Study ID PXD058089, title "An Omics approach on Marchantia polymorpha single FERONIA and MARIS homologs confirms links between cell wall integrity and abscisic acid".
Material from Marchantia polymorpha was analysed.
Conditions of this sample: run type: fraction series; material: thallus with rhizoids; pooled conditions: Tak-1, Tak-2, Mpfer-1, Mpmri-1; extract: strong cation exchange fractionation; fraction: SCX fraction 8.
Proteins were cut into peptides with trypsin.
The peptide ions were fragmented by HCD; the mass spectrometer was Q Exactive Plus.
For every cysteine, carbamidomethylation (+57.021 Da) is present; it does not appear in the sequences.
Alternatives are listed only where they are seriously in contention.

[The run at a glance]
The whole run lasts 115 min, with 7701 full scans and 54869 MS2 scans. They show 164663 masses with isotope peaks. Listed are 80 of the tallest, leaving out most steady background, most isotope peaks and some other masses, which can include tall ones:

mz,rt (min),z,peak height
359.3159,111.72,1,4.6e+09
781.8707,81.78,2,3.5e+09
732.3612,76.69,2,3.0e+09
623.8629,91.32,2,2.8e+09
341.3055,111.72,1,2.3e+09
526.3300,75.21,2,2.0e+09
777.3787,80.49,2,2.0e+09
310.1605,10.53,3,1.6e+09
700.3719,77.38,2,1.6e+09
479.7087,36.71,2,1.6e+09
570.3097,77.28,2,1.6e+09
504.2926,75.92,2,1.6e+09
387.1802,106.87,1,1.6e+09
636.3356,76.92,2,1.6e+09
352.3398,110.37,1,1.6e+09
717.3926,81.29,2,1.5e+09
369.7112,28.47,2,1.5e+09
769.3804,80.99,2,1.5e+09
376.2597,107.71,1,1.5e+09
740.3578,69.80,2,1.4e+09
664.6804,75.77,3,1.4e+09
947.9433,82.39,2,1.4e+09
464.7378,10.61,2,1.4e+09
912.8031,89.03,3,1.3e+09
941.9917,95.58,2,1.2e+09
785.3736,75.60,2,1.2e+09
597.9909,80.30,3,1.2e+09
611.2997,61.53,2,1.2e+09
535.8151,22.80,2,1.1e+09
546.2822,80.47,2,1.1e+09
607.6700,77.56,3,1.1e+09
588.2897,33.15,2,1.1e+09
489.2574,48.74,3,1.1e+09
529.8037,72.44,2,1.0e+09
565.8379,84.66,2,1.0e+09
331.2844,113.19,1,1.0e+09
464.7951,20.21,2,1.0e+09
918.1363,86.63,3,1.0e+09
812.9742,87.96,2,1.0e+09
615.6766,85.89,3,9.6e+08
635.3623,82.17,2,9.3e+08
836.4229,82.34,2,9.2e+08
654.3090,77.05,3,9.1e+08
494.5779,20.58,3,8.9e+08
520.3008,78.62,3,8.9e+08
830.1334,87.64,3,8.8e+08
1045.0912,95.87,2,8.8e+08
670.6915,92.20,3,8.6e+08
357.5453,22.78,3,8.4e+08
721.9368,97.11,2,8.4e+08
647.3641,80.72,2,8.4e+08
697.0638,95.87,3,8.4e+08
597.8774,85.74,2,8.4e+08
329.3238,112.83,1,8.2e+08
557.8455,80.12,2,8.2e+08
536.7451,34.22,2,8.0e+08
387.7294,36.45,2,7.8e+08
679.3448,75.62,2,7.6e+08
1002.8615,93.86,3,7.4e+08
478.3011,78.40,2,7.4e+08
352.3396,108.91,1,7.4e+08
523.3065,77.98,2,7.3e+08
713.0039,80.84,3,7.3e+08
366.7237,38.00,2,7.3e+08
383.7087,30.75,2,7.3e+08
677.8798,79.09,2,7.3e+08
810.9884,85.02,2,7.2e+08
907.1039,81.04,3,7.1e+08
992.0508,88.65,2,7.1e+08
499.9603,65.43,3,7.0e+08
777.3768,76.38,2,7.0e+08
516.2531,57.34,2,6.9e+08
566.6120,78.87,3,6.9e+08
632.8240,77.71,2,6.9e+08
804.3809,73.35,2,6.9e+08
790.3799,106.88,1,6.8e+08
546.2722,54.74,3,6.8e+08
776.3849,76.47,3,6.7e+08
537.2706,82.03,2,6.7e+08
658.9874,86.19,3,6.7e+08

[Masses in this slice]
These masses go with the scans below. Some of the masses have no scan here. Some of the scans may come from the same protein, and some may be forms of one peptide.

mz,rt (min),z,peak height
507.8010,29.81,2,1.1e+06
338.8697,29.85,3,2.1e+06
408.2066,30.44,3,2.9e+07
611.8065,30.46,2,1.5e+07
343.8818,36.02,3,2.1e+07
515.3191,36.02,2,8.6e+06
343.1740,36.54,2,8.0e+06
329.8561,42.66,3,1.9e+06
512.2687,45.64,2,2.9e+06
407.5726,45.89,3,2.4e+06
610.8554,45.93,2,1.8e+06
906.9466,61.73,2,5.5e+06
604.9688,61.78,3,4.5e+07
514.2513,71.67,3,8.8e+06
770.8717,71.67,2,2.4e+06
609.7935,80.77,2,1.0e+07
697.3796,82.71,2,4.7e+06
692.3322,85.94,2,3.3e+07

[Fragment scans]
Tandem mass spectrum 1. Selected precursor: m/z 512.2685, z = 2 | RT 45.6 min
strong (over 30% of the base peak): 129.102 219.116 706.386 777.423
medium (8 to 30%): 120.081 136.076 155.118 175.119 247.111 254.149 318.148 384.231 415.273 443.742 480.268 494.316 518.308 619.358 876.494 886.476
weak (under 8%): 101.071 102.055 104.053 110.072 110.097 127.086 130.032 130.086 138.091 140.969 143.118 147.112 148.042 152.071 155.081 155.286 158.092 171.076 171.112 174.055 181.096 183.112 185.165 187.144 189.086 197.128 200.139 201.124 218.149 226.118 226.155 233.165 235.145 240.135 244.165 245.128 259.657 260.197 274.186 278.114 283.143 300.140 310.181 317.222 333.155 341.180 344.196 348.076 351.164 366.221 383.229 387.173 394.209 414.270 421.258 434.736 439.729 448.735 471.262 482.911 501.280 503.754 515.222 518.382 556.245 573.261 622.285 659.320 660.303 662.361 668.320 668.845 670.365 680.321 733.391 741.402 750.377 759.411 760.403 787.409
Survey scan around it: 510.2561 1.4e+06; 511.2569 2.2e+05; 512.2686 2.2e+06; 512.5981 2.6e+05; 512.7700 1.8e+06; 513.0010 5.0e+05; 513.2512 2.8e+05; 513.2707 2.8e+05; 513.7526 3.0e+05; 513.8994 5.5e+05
Leading candidate: M(ox)VASTPFVR
Assignment confidence: secure, 99%
Protein: asparagine--tRNA ligase (AXG93_285s1040, A0A176VRX9)
What each peak is: 175.119 = y1, 274.186 = y2, 421.258 = y3, 518.308 = y4, 259.657 = y4++, 619.358 = y5, 310.181 = y5++, 706.386 = y6, 777.423 = y7, 876.494 = y8, 247.111 = b2, 318.148 = b3, 158.092 = y1-NH3, 501.280 = y4-NH3, 759.411 = y7-H2O, 760.403 = y7-NH3, 183.112 = b2-CH4SO, 254.149 = b3-CH4SO, 300.140 = b3-H2O, 341.180 = b4-CH4SO, 387.173 = b4-H2O, 219.116 = a2, 480.268 = p-CH4SO++, 503.754 = p-NH3++, 143.118 = int VA-CO, 171.076 = int ST-H2O, 171.112 = int VA, 189.086 = int ST, 245.128 = int PF, 344.196 = int PFV, 104.053 = imm. M, 120.081 = imm. F

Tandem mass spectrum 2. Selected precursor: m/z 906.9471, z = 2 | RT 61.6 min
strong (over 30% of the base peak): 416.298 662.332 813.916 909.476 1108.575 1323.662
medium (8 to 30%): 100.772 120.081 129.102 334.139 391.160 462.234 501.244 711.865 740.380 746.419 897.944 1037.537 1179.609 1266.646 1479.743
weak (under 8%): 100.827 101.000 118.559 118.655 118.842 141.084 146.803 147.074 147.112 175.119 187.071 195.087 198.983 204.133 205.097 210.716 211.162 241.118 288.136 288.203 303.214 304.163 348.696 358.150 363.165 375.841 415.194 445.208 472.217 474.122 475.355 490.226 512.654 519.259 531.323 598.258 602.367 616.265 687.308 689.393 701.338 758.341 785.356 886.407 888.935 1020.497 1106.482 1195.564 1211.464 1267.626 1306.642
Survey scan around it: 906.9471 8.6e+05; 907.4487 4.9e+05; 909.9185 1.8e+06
Leading candidate: GEFGVGSAAQYGSADLRK
Assignment confidence: secure, 99%
Protein: Thylakoid lumenal protein TL20.3, chloroplastic (AXG93_2556s1120, A0A176VEU9)
What each peak is: 147.112 = y1, 303.214 = y2, 416.298 = y3, 531.323 = y4, 602.367 = y5, 689.393 = y6, 746.419 = y7, 909.476 = y8, 1037.537 = y9, 1108.575 = y10, 1179.609 = y11, 1266.646 = y12, 1323.662 = y13, 662.332 = y13++, 711.865 = y14++, 1479.743 = y15, 740.380 = y15++, 813.916 = y16++, 187.071 = b2, 334.139 = b3, 391.160 = b4, 490.226 = b5, 129.102 = y1-H2O, 1020.497 = y9-NH3, 1306.642 = y13-NH3, 472.217 = b5-H2O, 616.265 = b7-H2O, 687.308 = b8-H2O, 758.341 = b9-H2O, 886.407 = b10-H2O, 1106.482 = b12-H2O, 363.165 = a4, 462.234 = a5, 897.944 = p-H2O++, 205.097 = int FG, 304.163 = int FGV, 120.081 = imm. F

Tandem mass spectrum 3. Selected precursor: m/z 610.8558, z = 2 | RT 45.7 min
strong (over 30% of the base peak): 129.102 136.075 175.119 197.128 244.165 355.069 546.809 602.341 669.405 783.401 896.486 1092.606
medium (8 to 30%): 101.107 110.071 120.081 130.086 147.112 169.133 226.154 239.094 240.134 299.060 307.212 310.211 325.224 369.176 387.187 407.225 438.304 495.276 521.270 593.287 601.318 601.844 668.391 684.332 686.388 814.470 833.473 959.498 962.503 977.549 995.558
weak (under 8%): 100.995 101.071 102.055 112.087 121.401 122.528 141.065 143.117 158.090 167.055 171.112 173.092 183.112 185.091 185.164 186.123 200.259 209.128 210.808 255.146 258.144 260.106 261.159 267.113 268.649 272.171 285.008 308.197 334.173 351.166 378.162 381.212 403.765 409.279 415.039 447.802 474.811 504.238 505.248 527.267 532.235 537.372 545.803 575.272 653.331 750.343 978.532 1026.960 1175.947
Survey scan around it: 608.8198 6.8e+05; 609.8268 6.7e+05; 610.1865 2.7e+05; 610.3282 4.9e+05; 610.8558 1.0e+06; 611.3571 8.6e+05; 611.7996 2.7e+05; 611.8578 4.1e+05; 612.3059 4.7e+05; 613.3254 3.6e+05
Leading candidate: KPVIVYNYPK
Assignment confidence: secure, 99%
Protein: asparagine--tRNA ligase (AXG93_285s1040, A0A176VRX9)
What each peak is: 147.112 = y1, 244.165 = y2, 407.225 = y3, 521.270 = y4, 684.332 = y5, 783.401 = y6, 896.486 = y7, 995.558 = y8, 1092.606 = y9, 546.809 = y9++, 226.154 = b2, 325.224 = b3, 438.304 = b4, 537.372 = b5, 814.470 = b7, 977.549 = b8, 129.102 = y1-H2O, 130.086 = y1-NH3, 504.238 = y4-NH3, 978.532 = y8-NH3, 209.128 = b2-NH3, 307.212 = b3-H2O, 308.197 = b3-NH3, 101.107 = a1, 601.844 = p-H2O++, 602.341 = p-NH3++, 169.133 = int PV-CO, 197.128 = int PV, 310.211 = int PVI, 409.279 = int PVIV, 686.388 = int PVIVYN, 136.075 = imm. Y

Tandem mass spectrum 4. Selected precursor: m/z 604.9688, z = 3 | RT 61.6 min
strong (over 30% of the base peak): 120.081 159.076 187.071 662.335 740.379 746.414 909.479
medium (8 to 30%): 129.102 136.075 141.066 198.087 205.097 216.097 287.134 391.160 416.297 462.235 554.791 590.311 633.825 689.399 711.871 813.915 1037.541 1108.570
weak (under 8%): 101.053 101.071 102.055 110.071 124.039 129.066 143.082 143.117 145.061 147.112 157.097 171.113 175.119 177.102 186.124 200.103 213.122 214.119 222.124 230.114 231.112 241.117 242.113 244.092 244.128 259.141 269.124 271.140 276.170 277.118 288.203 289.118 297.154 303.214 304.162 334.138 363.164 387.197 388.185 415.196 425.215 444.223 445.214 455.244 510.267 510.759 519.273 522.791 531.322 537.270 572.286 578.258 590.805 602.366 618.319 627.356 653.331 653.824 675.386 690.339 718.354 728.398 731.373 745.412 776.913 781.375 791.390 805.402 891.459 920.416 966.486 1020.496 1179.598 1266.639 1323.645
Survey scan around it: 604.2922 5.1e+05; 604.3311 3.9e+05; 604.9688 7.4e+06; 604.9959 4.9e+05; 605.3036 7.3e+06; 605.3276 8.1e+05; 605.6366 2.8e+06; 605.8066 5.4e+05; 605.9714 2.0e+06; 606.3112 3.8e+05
The same neutral mass as scan 2, at another charge and at about the same time. Recurring here: scan 2's y10, y11, y12, y13, y13++, y14++, y15++ and y16++.
Leading candidate: GEFGVGSAAQYGSADLRK
Assignment confidence: secure, 99%
Protein: Thylakoid lumenal protein TL20.3, chloroplastic (AXG93_2556s1120, A0A176VEU9)
What each peak is: 147.112 = y1, 303.214 = y2, 416.297 = y3, 531.322 = y4, 602.366 = y5, 689.399 = y6, 746.414 = y7, 909.479 = y8, 455.244 = y8++, 1037.541 = y9, 519.273 = y9++, 1108.570 = y10, 554.791 = y10++, 1179.598 = y11, 590.311 = y11++, 1266.639 = y12, 633.825 = y12++, 1323.645 = y13, 662.335 = y13++, 711.871 = y14++, 740.379 = y15++, 813.915 = y16++, 187.071 = b2, 334.138 = b3, 391.160 = b4, 129.102 = y1-H2O, 728.398 = y7-H2O, 891.459 = y8-H2O, 1020.496 = y9-NH3, 510.267 = y9-H2O++, 510.759 = y9-NH3++, 653.331 = y13-H2O++, 653.824 = y13-NH3++, 731.373 = y15-H2O++, 805.402 = y16-NH3++, 159.076 = a2, 363.164 = a4, 143.082 = int AA, 145.061 = int GS, 157.097 = int GV, 177.102 = int FG-CO, 198.087 = int GSA-H2O, 200.103 = int AQ, 205.097 = int FG, 214.119 = int GVG, 216.097 = int GSA, 230.114 = int SAA, 244.128 = int VGS, 271.140 = int AAQ, 277.118 = int EF, 287.134 = int GSAA, 101.071 = imm. Q, 102.055 = imm. E, 120.081 = imm. F, 136.075 = imm. Y

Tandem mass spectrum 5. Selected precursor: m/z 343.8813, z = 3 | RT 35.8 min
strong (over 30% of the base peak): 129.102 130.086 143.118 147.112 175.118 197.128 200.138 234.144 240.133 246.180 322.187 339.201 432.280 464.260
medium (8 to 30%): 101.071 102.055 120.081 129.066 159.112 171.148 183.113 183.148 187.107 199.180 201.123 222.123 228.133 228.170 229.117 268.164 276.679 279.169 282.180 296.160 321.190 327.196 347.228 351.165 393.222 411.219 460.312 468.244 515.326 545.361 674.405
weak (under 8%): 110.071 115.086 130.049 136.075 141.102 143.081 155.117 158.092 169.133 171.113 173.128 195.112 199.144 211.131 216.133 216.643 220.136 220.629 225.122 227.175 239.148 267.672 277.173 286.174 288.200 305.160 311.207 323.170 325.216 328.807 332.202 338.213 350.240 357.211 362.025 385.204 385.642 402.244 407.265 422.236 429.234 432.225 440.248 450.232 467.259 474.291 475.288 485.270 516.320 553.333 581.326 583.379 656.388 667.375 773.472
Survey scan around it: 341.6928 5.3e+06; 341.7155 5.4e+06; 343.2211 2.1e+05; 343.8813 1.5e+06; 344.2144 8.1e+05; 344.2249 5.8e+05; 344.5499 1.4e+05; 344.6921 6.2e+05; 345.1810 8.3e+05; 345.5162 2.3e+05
Leading candidate: QKVELSVVK
Assignment confidence: secure, 99%
Protein: asparagine--tRNA ligase (AXG93_285s1040, A0A176VRX9)
What each peak is: 147.112 = y1, 246.180 = y2, 173.128 = y3++, 432.280 = y4, 216.643 = y4++, 545.361 = y5, 674.405 = y6, 773.472 = y7, 485.270 = b4, 129.102 = y1-H2O, 130.086 = y1-NH3, 228.170 = y2-H2O, 656.388 = y6-H2O, 239.148 = b2-H2O, 240.133 = b2-NH3, 120.081 = b2-H2O++, 338.213 = b3-H2O, 339.201 = b3-NH3, 467.259 = b4-H2O, 468.244 = b4-NH3, 581.326 = b5-NH3, 667.375 = b6-H2O, 101.071 = a1, 268.164 = int SVV-H2O, 286.174 = int SVV, 357.211 = int KVE, 429.234 = int VELS, 102.055 = imm. E

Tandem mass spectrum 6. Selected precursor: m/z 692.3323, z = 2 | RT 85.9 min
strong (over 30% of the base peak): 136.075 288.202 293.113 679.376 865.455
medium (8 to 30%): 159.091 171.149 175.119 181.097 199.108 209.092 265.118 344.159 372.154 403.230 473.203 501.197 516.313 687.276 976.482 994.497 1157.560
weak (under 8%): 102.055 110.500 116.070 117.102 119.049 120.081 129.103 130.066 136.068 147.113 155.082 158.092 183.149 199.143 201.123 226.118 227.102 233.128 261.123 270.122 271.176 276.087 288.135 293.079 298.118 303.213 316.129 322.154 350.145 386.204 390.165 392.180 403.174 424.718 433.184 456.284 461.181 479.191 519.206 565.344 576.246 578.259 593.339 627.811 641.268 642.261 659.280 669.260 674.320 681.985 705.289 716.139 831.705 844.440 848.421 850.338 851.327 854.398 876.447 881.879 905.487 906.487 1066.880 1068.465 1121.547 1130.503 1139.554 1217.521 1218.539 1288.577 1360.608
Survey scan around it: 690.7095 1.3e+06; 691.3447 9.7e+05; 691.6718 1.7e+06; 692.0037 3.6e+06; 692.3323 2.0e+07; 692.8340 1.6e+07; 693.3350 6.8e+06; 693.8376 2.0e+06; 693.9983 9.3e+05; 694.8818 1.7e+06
Leading candidate: EPYEWYLDLR
Assignment confidence: secure, 99%
Protein: asparagine--tRNA ligase (AXG93_285s1040, A0A176VRX9)
What each peak is: 175.119 = y1, 288.202 = y2, 403.230 = y3, 516.313 = y4, 679.376 = y5, 865.455 = y6, 994.497 = y7, 1157.560 = y8, 627.811 = y9++, 227.102 = b2, 390.165 = b3, 519.206 = b4, 705.289 = b5, 158.092 = y1-NH3, 271.176 = y2-NH3, 386.204 = y3-NH3, 848.421 = y6-NH3, 424.718 = y6-NH3++, 976.482 = y7-H2O, 1139.554 = y8-H2O, 209.092 = b2-H2O, 372.154 = b3-H2O, 501.197 = b4-H2O, 687.276 = b5-H2O, 850.338 = b6-H2O, 102.055 = a1, 199.108 = a2, 233.128 = int PY-CO, 261.123 = int PY, 265.118 = int YE-CO, 288.135 = int EW-CO, 293.113 = int YE, 298.118 = int EW-H2O, 316.129 = int EW, 392.180 = int YLD, 461.181 = int YEW-H2O, 479.191 = int YEW, 576.246 = int PYEW, 578.259 = int WYLD, 136.075 = imm. Y, 159.091 = imm. W

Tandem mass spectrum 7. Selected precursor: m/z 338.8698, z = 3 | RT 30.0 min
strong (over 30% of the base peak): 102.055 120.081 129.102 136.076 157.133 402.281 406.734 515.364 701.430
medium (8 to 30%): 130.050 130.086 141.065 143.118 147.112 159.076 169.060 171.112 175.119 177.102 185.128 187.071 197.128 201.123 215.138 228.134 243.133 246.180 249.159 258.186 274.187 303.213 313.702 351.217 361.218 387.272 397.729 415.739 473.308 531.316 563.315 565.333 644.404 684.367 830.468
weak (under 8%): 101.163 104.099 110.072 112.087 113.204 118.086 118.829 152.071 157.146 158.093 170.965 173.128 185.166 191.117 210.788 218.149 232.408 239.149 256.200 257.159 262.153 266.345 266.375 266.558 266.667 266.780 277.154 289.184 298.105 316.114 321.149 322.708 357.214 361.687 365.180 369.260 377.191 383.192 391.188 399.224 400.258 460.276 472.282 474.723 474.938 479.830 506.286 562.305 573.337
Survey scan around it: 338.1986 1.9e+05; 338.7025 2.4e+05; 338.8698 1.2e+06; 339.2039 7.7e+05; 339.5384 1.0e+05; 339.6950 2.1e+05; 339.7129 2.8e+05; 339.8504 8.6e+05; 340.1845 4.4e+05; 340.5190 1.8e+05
Leading candidate: ALEGEIVRK
Assignment confidence: secure, 99%
Protein: AP complex subunit sigma (Mp_6g09610, A0AAF6BQA3)
What each peak is: 147.112 = y1, 303.213 = y2, 402.281 = y3, 515.364 = y4, 258.186 = y4++, 644.404 = y5, 322.708 = y5++, 701.430 = y6, 351.217 = y6++, 830.468 = y7, 415.739 = y7++, 472.282 = y8++, 185.128 = b2, 129.102 = y1-H2O, 130.086 = y1-NH3, 313.702 = y5-H2O++, 406.734 = y7-H2O++, 157.133 = a2, 159.076 = int EG-CO, 169.060 = int EG-H2O, 187.071 = int EG, 215.138 = int LE-CO, 243.133 = int LE, 316.114 = int EGE, 369.260 = int IVR, 399.224 = int GEIV, 102.055 = imm. E, 112.087 = imm. R-NH3

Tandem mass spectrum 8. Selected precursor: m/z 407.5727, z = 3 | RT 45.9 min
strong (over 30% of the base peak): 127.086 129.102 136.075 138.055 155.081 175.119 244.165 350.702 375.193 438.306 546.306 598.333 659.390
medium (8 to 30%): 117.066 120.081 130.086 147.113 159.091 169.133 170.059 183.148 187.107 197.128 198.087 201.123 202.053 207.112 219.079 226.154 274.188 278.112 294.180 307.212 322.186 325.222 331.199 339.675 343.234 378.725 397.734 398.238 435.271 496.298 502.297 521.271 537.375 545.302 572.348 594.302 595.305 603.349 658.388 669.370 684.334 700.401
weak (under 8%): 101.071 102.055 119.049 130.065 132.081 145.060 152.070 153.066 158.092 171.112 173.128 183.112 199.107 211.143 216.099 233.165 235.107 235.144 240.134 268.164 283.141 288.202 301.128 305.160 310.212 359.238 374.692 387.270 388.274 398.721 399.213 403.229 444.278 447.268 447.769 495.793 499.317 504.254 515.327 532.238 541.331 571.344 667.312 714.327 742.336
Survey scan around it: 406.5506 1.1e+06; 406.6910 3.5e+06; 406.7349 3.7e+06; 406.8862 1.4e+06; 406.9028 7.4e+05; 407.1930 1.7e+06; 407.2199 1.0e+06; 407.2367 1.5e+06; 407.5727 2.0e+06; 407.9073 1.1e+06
The same neutral mass as scan 3, in a different charge state and at about the same time. Recurring here: scan 3's b2, b3, b4, b5, y1, y2, y4 and y5.
Leading candidate: KPVIVYNYPK
Assignment confidence: secure, 99%
Protein: asparagine--tRNA ligase (AXG93_285s1040, A0A176VRX9)
What each peak is: 147.113 = y1, 244.165 = y2, 521.271 = y4, 684.334 = y5, 226.154 = b2, 325.222 = b3, 438.306 = b4, 537.375 = b5, 129.102 = y1-H2O, 130.086 = y1-NH3, 667.312 = y5-NH3, 307.212 = b3-H2O, 211.143 = b4-NH3++, 310.212 = int PVI, 136.075 = imm. Y
Apparently also in the isolation window: GPLGELAR [z=2] - 155.081 = b2, 175.119 = y1, 268.164 = b3, 359.238 = y3, 545.302 = y5, 658.388 = y6

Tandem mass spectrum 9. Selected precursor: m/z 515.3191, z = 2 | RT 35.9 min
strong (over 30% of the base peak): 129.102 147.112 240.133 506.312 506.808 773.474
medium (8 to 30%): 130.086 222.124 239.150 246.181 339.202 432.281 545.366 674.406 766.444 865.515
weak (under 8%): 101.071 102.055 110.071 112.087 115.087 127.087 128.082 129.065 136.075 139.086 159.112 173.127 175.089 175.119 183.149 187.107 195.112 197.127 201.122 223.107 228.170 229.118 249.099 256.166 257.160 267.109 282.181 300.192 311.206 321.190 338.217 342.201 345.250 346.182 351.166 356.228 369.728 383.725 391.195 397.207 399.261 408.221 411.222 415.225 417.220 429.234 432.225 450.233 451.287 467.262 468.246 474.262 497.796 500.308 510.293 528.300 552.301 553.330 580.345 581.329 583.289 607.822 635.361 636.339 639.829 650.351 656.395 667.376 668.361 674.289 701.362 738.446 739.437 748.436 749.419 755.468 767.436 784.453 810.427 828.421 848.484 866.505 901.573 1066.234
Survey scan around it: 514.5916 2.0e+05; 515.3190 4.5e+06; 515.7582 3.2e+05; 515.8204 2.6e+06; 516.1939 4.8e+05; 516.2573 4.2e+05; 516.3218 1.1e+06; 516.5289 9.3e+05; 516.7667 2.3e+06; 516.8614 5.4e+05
The same neutral mass as scan 5, at another charge and at about the same time. Recurring here: scan 5's y1, y2, y4, y5, y6 and y7.
Leading candidate: QKVELSVVK
Assignment confidence: secure, 99%
Protein: asparagine--tRNA ligase (AXG93_285s1040, A0A176VRX9)
What each peak is: 147.112 = y1, 246.181 = y2, 345.250 = y3, 432.281 = y4, 545.366 = y5, 674.406 = y6, 773.474 = y7, 901.573 = y8, 451.287 = y8++, 257.160 = b2, 356.228 = b3, 784.453 = b7, 129.102 = y1-H2O, 130.086 = y1-NH3, 228.170 = y2-H2O, 656.395 = y6-H2O, 755.468 = y7-H2O, 239.150 = b2-H2O, 240.133 = b2-NH3, 338.217 = b3-H2O, 339.202 = b3-NH3, 467.262 = b4-H2O, 468.246 = b4-NH3, 580.345 = b5-H2O, 581.329 = b5-NH3, 667.376 = b6-H2O, 668.361 = b6-NH3, 766.444 = b7-H2O, 383.725 = b7-H2O++, 865.515 = b8-H2O, 101.071 = a1, 506.312 = p-H2O++, 506.808 = p-NH3++, 159.112 = int SV-CO, 173.127 = int LS-CO, 187.107 = int SV, 201.122 = int LS, 229.118 = int VE, 282.181 = int LSV-H2O, 300.192 = int LSV, 342.201 = int VEL, 399.261 = int LSVV, 429.234 = int VELS, 102.055 = imm. E

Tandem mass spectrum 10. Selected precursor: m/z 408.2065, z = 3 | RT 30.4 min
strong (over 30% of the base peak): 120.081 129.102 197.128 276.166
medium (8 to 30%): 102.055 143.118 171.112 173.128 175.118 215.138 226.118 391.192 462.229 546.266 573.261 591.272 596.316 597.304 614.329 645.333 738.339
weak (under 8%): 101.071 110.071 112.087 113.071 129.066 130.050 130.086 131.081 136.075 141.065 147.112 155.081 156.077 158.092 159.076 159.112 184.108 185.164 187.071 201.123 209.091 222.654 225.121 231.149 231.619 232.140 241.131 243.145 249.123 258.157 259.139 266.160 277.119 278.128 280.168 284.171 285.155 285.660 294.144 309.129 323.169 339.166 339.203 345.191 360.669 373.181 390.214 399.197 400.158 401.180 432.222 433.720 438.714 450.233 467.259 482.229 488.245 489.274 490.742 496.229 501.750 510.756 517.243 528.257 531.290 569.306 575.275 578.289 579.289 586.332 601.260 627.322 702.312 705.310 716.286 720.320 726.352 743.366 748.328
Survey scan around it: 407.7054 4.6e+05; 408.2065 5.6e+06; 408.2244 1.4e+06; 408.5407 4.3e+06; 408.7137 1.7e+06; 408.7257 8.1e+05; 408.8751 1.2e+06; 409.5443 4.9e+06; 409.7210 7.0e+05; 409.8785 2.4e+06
Leading candidate: ELNKFEADTR
Assignment confidence: secure, 99%
Protein: Thylakoid lumenal protein TL20.3, chloroplastic (AXG93_2556s1120, A0A176VEU9)
What each peak is: 175.118 = y1, 276.166 = y2, 391.192 = y3, 462.229 = y4, 231.619 = y4++, 591.272 = y5, 738.339 = y6, 433.720 = y7++, 490.742 = y8++, 158.092 = y1-NH3, 258.157 = y2-H2O, 259.139 = y2-NH3, 373.181 = y3-H2O, 573.261 = y5-H2O, 360.669 = y6-H2O++, 482.229 = y8-NH3++, 225.121 = b2-H2O, 339.166 = b3-H2O, 467.259 = b4-H2O, 614.329 = b5-H2O, 743.366 = b6-H2O, 102.055 = a1, 215.138 = a2, 159.076 = int AD-CO, 187.071 = int AD, 243.145 = int NK, 249.123 = int FE-CO, 277.119 = int FE, 390.214 = int NKF, 112.087 = imm. R-NH3, 120.081 = imm. F

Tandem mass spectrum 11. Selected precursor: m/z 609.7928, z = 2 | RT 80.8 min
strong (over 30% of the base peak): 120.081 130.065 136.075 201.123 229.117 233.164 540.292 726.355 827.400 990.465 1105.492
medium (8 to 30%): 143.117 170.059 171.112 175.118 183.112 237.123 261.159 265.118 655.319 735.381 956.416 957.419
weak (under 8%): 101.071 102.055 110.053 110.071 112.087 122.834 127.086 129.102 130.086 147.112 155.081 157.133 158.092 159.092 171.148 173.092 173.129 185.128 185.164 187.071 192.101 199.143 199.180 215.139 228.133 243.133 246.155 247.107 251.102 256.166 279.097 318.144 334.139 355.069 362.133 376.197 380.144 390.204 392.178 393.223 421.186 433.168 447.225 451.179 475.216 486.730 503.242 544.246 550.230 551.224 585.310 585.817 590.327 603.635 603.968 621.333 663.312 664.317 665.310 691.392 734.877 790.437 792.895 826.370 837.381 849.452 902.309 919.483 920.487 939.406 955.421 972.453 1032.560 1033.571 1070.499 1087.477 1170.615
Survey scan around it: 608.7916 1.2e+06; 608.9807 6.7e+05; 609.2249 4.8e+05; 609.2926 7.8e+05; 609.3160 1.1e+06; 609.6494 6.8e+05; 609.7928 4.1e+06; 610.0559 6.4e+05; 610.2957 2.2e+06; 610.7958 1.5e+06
Leading candidate: IDYTADFFAR
Assignment confidence: secure, 99%
Protein: asparagine--tRNA ligase (AXG93_285s1040, A0A176VRX9)
What each peak is: 175.118 = y1, 246.155 = y2, 393.223 = y3, 540.292 = y4, 655.319 = y5, 726.355 = y6, 827.400 = y7, 990.465 = y8, 1105.492 = y9, 229.117 = b2, 392.178 = b3, 158.092 = y1-NH3, 376.197 = y3-NH3, 972.453 = y8-H2O, 486.730 = y8-H2O++, 1087.477 = y9-H2O, 544.246 = y9-H2O++, 475.216 = b4-H2O, 955.421 = b8-H2O, 201.123 = a2, 155.081 = int TA-H2O, 173.092 = int TA, 187.071 = int AD, 237.123 = int YT-CO, 247.107 = int YT-H2O, 251.102 = int DY-CO, 265.118 = int YT, 279.097 = int DY, 334.139 = int ADF, 362.133 = int DYT-H2O, 380.144 = int DYT, 451.179 = int DYTA, 112.087 = imm. R-NH3, 120.081 = imm. F, 136.075 = imm. Y
Apparently also in the isolation window: FLEYLEMDR [z=2] - 261.159 = b2, 421.186 = y3, 550.230 = y4, 663.312 = y5, 826.370 = y6

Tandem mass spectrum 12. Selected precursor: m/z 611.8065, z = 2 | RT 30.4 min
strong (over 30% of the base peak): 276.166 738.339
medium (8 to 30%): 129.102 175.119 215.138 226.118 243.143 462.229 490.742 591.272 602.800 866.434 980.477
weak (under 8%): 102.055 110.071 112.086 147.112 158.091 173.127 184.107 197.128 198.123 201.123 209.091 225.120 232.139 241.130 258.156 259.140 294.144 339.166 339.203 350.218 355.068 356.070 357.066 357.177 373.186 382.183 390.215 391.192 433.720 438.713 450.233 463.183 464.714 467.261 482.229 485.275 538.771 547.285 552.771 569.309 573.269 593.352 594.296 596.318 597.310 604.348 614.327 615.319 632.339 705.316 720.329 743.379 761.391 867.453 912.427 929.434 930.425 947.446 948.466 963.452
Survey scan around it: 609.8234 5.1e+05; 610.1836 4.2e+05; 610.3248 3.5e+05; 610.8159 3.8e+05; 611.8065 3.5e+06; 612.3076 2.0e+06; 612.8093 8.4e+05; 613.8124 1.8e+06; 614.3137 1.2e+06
Same neutral mass as scan 10, in a different charge state and at about the same time. Shared peaks include that scan's y1, y2, y3, y4, y5, y6, y7++ and y8++.
Leading candidate: ELNKFEADTR
Assignment confidence: secure, 99%
Protein: Thylakoid lumenal protein TL20.3, chloroplastic (AXG93_2556s1120, A0A176VEU9)
What each peak is: 175.119 = y1, 276.166 = y2, 391.192 = y3, 462.229 = y4, 591.272 = y5, 738.339 = y6, 866.434 = y7, 433.720 = y7++, 980.477 = y8, 490.742 = y8++, 547.285 = y9++, 357.177 = b3, 485.275 = b4, 632.339 = b5, 947.446 = b8, 158.091 = y1-NH3, 258.156 = y2-H2O, 259.140 = y2-NH3, 373.186 = y3-H2O, 720.329 = y6-H2O, 963.452 = y8-NH3, 482.229 = y8-NH3++, 538.771 = y9-NH3++, 225.120 = b2-H2O, 339.166 = b3-H2O, 467.261 = b4-H2O, 614.327 = b5-H2O, 929.434 = b8-H2O, 930.425 = b8-NH3, 102.055 = a1, 215.138 = a2, 604.348 = a5, 602.800 = p-H2O++, 243.143 = int NK, 390.215 = int NKF, 463.183 = int FEAD, 112.086 = imm. R-NH3

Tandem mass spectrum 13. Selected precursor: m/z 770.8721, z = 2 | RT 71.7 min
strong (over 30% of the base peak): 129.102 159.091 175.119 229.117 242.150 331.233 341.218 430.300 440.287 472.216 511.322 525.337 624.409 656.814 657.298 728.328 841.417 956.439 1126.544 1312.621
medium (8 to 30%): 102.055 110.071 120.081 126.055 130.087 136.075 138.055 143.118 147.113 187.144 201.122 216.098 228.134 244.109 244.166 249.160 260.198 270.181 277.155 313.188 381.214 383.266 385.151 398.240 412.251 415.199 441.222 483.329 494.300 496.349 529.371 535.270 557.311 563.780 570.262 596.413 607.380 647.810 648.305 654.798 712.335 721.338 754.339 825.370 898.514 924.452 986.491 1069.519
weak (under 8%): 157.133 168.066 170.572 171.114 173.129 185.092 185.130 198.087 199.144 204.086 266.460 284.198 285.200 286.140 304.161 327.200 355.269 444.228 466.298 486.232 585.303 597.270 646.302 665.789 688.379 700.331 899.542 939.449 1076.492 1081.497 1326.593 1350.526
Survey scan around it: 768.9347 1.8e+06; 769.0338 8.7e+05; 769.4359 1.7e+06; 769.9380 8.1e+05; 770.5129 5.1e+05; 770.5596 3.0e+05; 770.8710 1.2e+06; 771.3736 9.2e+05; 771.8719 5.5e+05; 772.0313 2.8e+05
Leading candidate: VEWGIDLASEHER
Assignment confidence: secure, 99%
Protein: asparagine--tRNA ligase (AXG93_285s1040, A0A176VRX9)
What each peak is: 175.119 = y1, 304.161 = y2, 441.222 = y3, 570.262 = y4, 657.298 = y5, 728.328 = y6, 841.417 = y7, 956.439 = y8, 1069.519 = y9, 535.270 = y9++, 1126.544 = y10, 563.780 = y10++, 1312.621 = y11, 656.814 = y11++, 721.338 = y12++, 229.117 = b2, 415.199 = b3, 472.216 = b4, 585.303 = b5, 700.331 = b6, 647.810 = y11-H2O++, 648.305 = y11-NH3++, 712.335 = y12-H2O++, 201.122 = a2, 557.311 = a5, 143.118 = int GI-CO, 157.133 = int LA-CO, 171.114 = int GI, 185.130 = int LA, 244.109 = int WG, 286.140 = int GID, 486.232 = int EWGI, 102.055 = imm. E, 110.071 = imm. H, 159.091 = imm. W

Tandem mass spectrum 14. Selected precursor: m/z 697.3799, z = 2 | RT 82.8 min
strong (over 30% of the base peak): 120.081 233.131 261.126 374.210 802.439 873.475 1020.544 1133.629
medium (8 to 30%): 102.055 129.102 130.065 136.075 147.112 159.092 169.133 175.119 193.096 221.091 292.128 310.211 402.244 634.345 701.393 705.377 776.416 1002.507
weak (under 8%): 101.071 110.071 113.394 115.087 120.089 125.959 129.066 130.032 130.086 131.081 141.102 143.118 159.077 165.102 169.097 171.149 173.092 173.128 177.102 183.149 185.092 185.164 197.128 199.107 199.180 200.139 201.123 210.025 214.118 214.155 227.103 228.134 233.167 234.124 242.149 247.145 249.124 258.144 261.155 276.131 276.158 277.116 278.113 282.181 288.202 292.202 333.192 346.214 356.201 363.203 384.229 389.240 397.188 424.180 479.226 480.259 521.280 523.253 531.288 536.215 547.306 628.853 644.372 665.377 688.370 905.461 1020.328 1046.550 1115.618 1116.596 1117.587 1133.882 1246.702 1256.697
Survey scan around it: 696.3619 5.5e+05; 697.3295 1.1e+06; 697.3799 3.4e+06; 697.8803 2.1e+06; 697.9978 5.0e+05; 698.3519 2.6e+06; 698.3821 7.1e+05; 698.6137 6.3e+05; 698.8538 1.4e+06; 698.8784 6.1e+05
Leading candidate: M(ox)ILFATGIENIR
Assignment confidence: secure, 99%
Protein: asparagine--tRNA ligase (AXG93_285s1040, A0A176VRX9)
What each peak is: 175.119 = y1, 288.202 = y2, 402.244 = y3, 531.288 = y4, 644.372 = y5, 701.393 = y6, 802.439 = y7, 873.475 = y8, 1020.544 = y9, 1133.629 = y10, 1246.702 = y11, 261.126 = b2, 374.210 = b3, 521.280 = b4, 1115.618 = y10-H2O, 1116.596 = y10-NH3, 197.128 = b2-CH4SO, 310.211 = b3-CH4SO, 356.201 = b3-H2O, 233.131 = a2, 346.214 = a3, 665.377 = p-CH4SO++, 688.370 = p-H2O++, 131.081 = int TG-CO, 159.077 = int TG, 173.092 = int AT, 200.139 = int NI-CO, 228.134 = int NI, 102.055 = imm. E, 120.081 = imm. F

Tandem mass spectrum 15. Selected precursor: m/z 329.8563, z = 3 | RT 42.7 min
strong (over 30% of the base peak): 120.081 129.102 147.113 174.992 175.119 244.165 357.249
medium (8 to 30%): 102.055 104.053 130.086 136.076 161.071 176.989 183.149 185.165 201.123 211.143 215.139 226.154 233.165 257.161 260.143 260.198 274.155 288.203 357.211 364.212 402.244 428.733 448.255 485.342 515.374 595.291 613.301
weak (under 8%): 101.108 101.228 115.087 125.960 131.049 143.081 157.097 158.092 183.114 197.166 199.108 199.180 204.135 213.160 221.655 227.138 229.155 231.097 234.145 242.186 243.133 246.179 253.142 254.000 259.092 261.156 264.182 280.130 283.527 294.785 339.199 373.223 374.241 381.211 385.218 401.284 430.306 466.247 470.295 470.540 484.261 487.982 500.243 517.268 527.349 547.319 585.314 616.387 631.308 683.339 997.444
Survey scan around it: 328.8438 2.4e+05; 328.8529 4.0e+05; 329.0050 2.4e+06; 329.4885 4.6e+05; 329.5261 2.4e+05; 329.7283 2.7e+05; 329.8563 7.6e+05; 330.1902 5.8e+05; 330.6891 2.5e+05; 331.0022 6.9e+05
Leading candidate: LEEMKLPK
Assignment confidence: secure, 99%
Protein: asparagine--tRNA ligase (AXG93_285s1040, A0A176VRX9)
What each peak is: 147.113 = y1, 244.165 = y2, 357.249 = y3, 485.342 = y4, 616.387 = y5, 373.223 = y6++, 243.133 = b2, 631.308 = b5, 129.102 = y1-H2O, 130.086 = y1-NH3, 226.154 = y2-H2O, 227.138 = y2-NH3, 364.212 = y6-H2O++, 428.733 = y7-H2O++, 613.301 = b5-H2O, 215.139 = a2, 101.108 = imm. K, 102.055 = imm. E, 104.053 = imm. M

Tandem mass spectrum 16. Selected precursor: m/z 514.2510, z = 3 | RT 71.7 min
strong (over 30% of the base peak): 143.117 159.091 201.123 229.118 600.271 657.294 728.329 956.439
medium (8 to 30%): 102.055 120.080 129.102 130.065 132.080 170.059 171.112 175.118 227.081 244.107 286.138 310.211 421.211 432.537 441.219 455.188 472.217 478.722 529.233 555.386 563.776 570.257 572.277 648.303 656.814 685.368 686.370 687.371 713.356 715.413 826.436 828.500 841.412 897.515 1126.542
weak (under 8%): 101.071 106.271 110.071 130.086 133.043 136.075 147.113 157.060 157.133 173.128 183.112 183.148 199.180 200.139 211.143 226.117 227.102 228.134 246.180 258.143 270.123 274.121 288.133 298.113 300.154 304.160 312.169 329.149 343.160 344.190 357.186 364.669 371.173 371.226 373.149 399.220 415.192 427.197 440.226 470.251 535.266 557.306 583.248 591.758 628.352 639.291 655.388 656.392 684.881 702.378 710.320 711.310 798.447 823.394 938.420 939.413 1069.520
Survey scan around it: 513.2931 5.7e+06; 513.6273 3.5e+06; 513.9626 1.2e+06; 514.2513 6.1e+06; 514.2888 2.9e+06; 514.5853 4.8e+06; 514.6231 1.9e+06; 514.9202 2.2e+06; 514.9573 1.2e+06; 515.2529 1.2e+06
The same neutral mass as scan 13, in a different charge state and at about the same time. Recurring here: that scan's y6, y7, y8, y9, y9++, y10, y10++ and y11++.
Leading candidate: VEWGIDLASEHER
Assignment confidence: secure, 99%
Protein: asparagine--tRNA ligase (AXG93_285s1040, A0A176VRX9)
What each peak is: 175.118 = y1, 304.160 = y2, 441.219 = y3, 570.257 = y4, 657.294 = y5, 329.149 = y5++, 728.329 = y6, 364.669 = y6++, 841.412 = y7, 421.211 = y7++, 956.439 = y8, 478.722 = y8++, 1069.520 = y9, 535.266 = y9++, 1126.542 = y10, 563.776 = y10++, 656.814 = y11++, 229.118 = b2, 415.192 = b3, 472.217 = b4, 710.320 = y6-H2O, 711.310 = y6-NH3, 938.420 = y8-H2O, 939.413 = y8-NH3, 648.303 = y11-NH3++, 201.123 = a2, 143.117 = int GI-CO, 171.112 = int GI, 244.107 = int WG, 286.138 = int GID, 300.154 = int DLA, 373.149 = int EWG, 399.220 = int GIDL, 102.055 = imm. E, 110.071 = imm. H, 159.091 = imm. W
Apparently also in the isolation window: REENALLCPLVVK [z=3] - 147.113 = y1, 246.180 = y2, 529.233 = b4, 555.386 = y5, 600.271 = b5, 713.356 = b6, 715.413 = y6, 826.436 = b7, 828.500 = y7

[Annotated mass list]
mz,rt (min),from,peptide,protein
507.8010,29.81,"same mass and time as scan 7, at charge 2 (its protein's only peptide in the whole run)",ALEGEIVRK,AP complex subunit sigma (A0AAF6BQA3) (rests on one peptide)
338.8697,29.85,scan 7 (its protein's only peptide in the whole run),ALEGEIVRK,AP complex subunit sigma (A0AAF6BQA3) (rests on one peptide)
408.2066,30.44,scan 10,ELNKFEADTR,"Thylakoid lumenal protein TL20.3, chloroplastic (A0A176VEU9)"
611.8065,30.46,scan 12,ELNKFEADTR,"Thylakoid lumenal protein TL20.3, chloroplastic (A0A176VEU9)"
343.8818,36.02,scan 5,QKVELSVVK,asparagine--tRNA ligase (A0A176VRX9)
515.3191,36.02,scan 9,QKVELSVVK,asparagine--tRNA ligase (A0A176VRX9)
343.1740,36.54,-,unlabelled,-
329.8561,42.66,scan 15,LEEMKLPK,asparagine--tRNA ligase (A0A176VRX9)
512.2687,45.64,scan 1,M(ox)VASTPFVR,asparagine--tRNA ligase (A0A176VRX9)
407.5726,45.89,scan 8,KPVIVYNYPK,asparagine--tRNA ligase (A0A176VRX9)
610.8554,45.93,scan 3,KPVIVYNYPK,asparagine--tRNA ligase (A0A176VRX9)
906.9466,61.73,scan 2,GEFGVGSAAQYGSADLRK,"Thylakoid lumenal protein TL20.3, chloroplastic (A0A176VEU9)"
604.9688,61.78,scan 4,GEFGVGSAAQYGSADLRK,"Thylakoid lumenal protein TL20.3, chloroplastic (A0A176VEU9)"
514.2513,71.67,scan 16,VEWGIDLASEHER,asparagine--tRNA ligase (A0A176VRX9)
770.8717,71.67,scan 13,VEWGIDLASEHER,asparagine--tRNA ligase (A0A176VRX9)
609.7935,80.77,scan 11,IDYTADFFAR,asparagine--tRNA ligase (A0A176VRX9)
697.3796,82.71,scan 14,M(ox)ILFATGIENIR,asparagine--tRNA ligase (A0A176VRX9)
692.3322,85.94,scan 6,EPYEWYLDLR,asparagine--tRNA ligase (A0A176VRX9)

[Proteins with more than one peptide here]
- Scans 1, 3, 5, 6, 8, 9, 11, 13, 14, 15 and 16: 8 peptides of asparagine--tRNA ligase (AXG93_285s1040, A0A176VRX9). These scans cover residues 151-159, 289-298, 396-404, 426-438, 447-456, 502-519 and 536-547 of its 561 residues.
- Scans 2, 4, 10 and 12: 2 peptides of Thylakoid lumenal protein TL20.3, chloroplastic (AXG93_2556s1120, A0A176VEU9). These scans cover residues 92-119 of its 241 residues.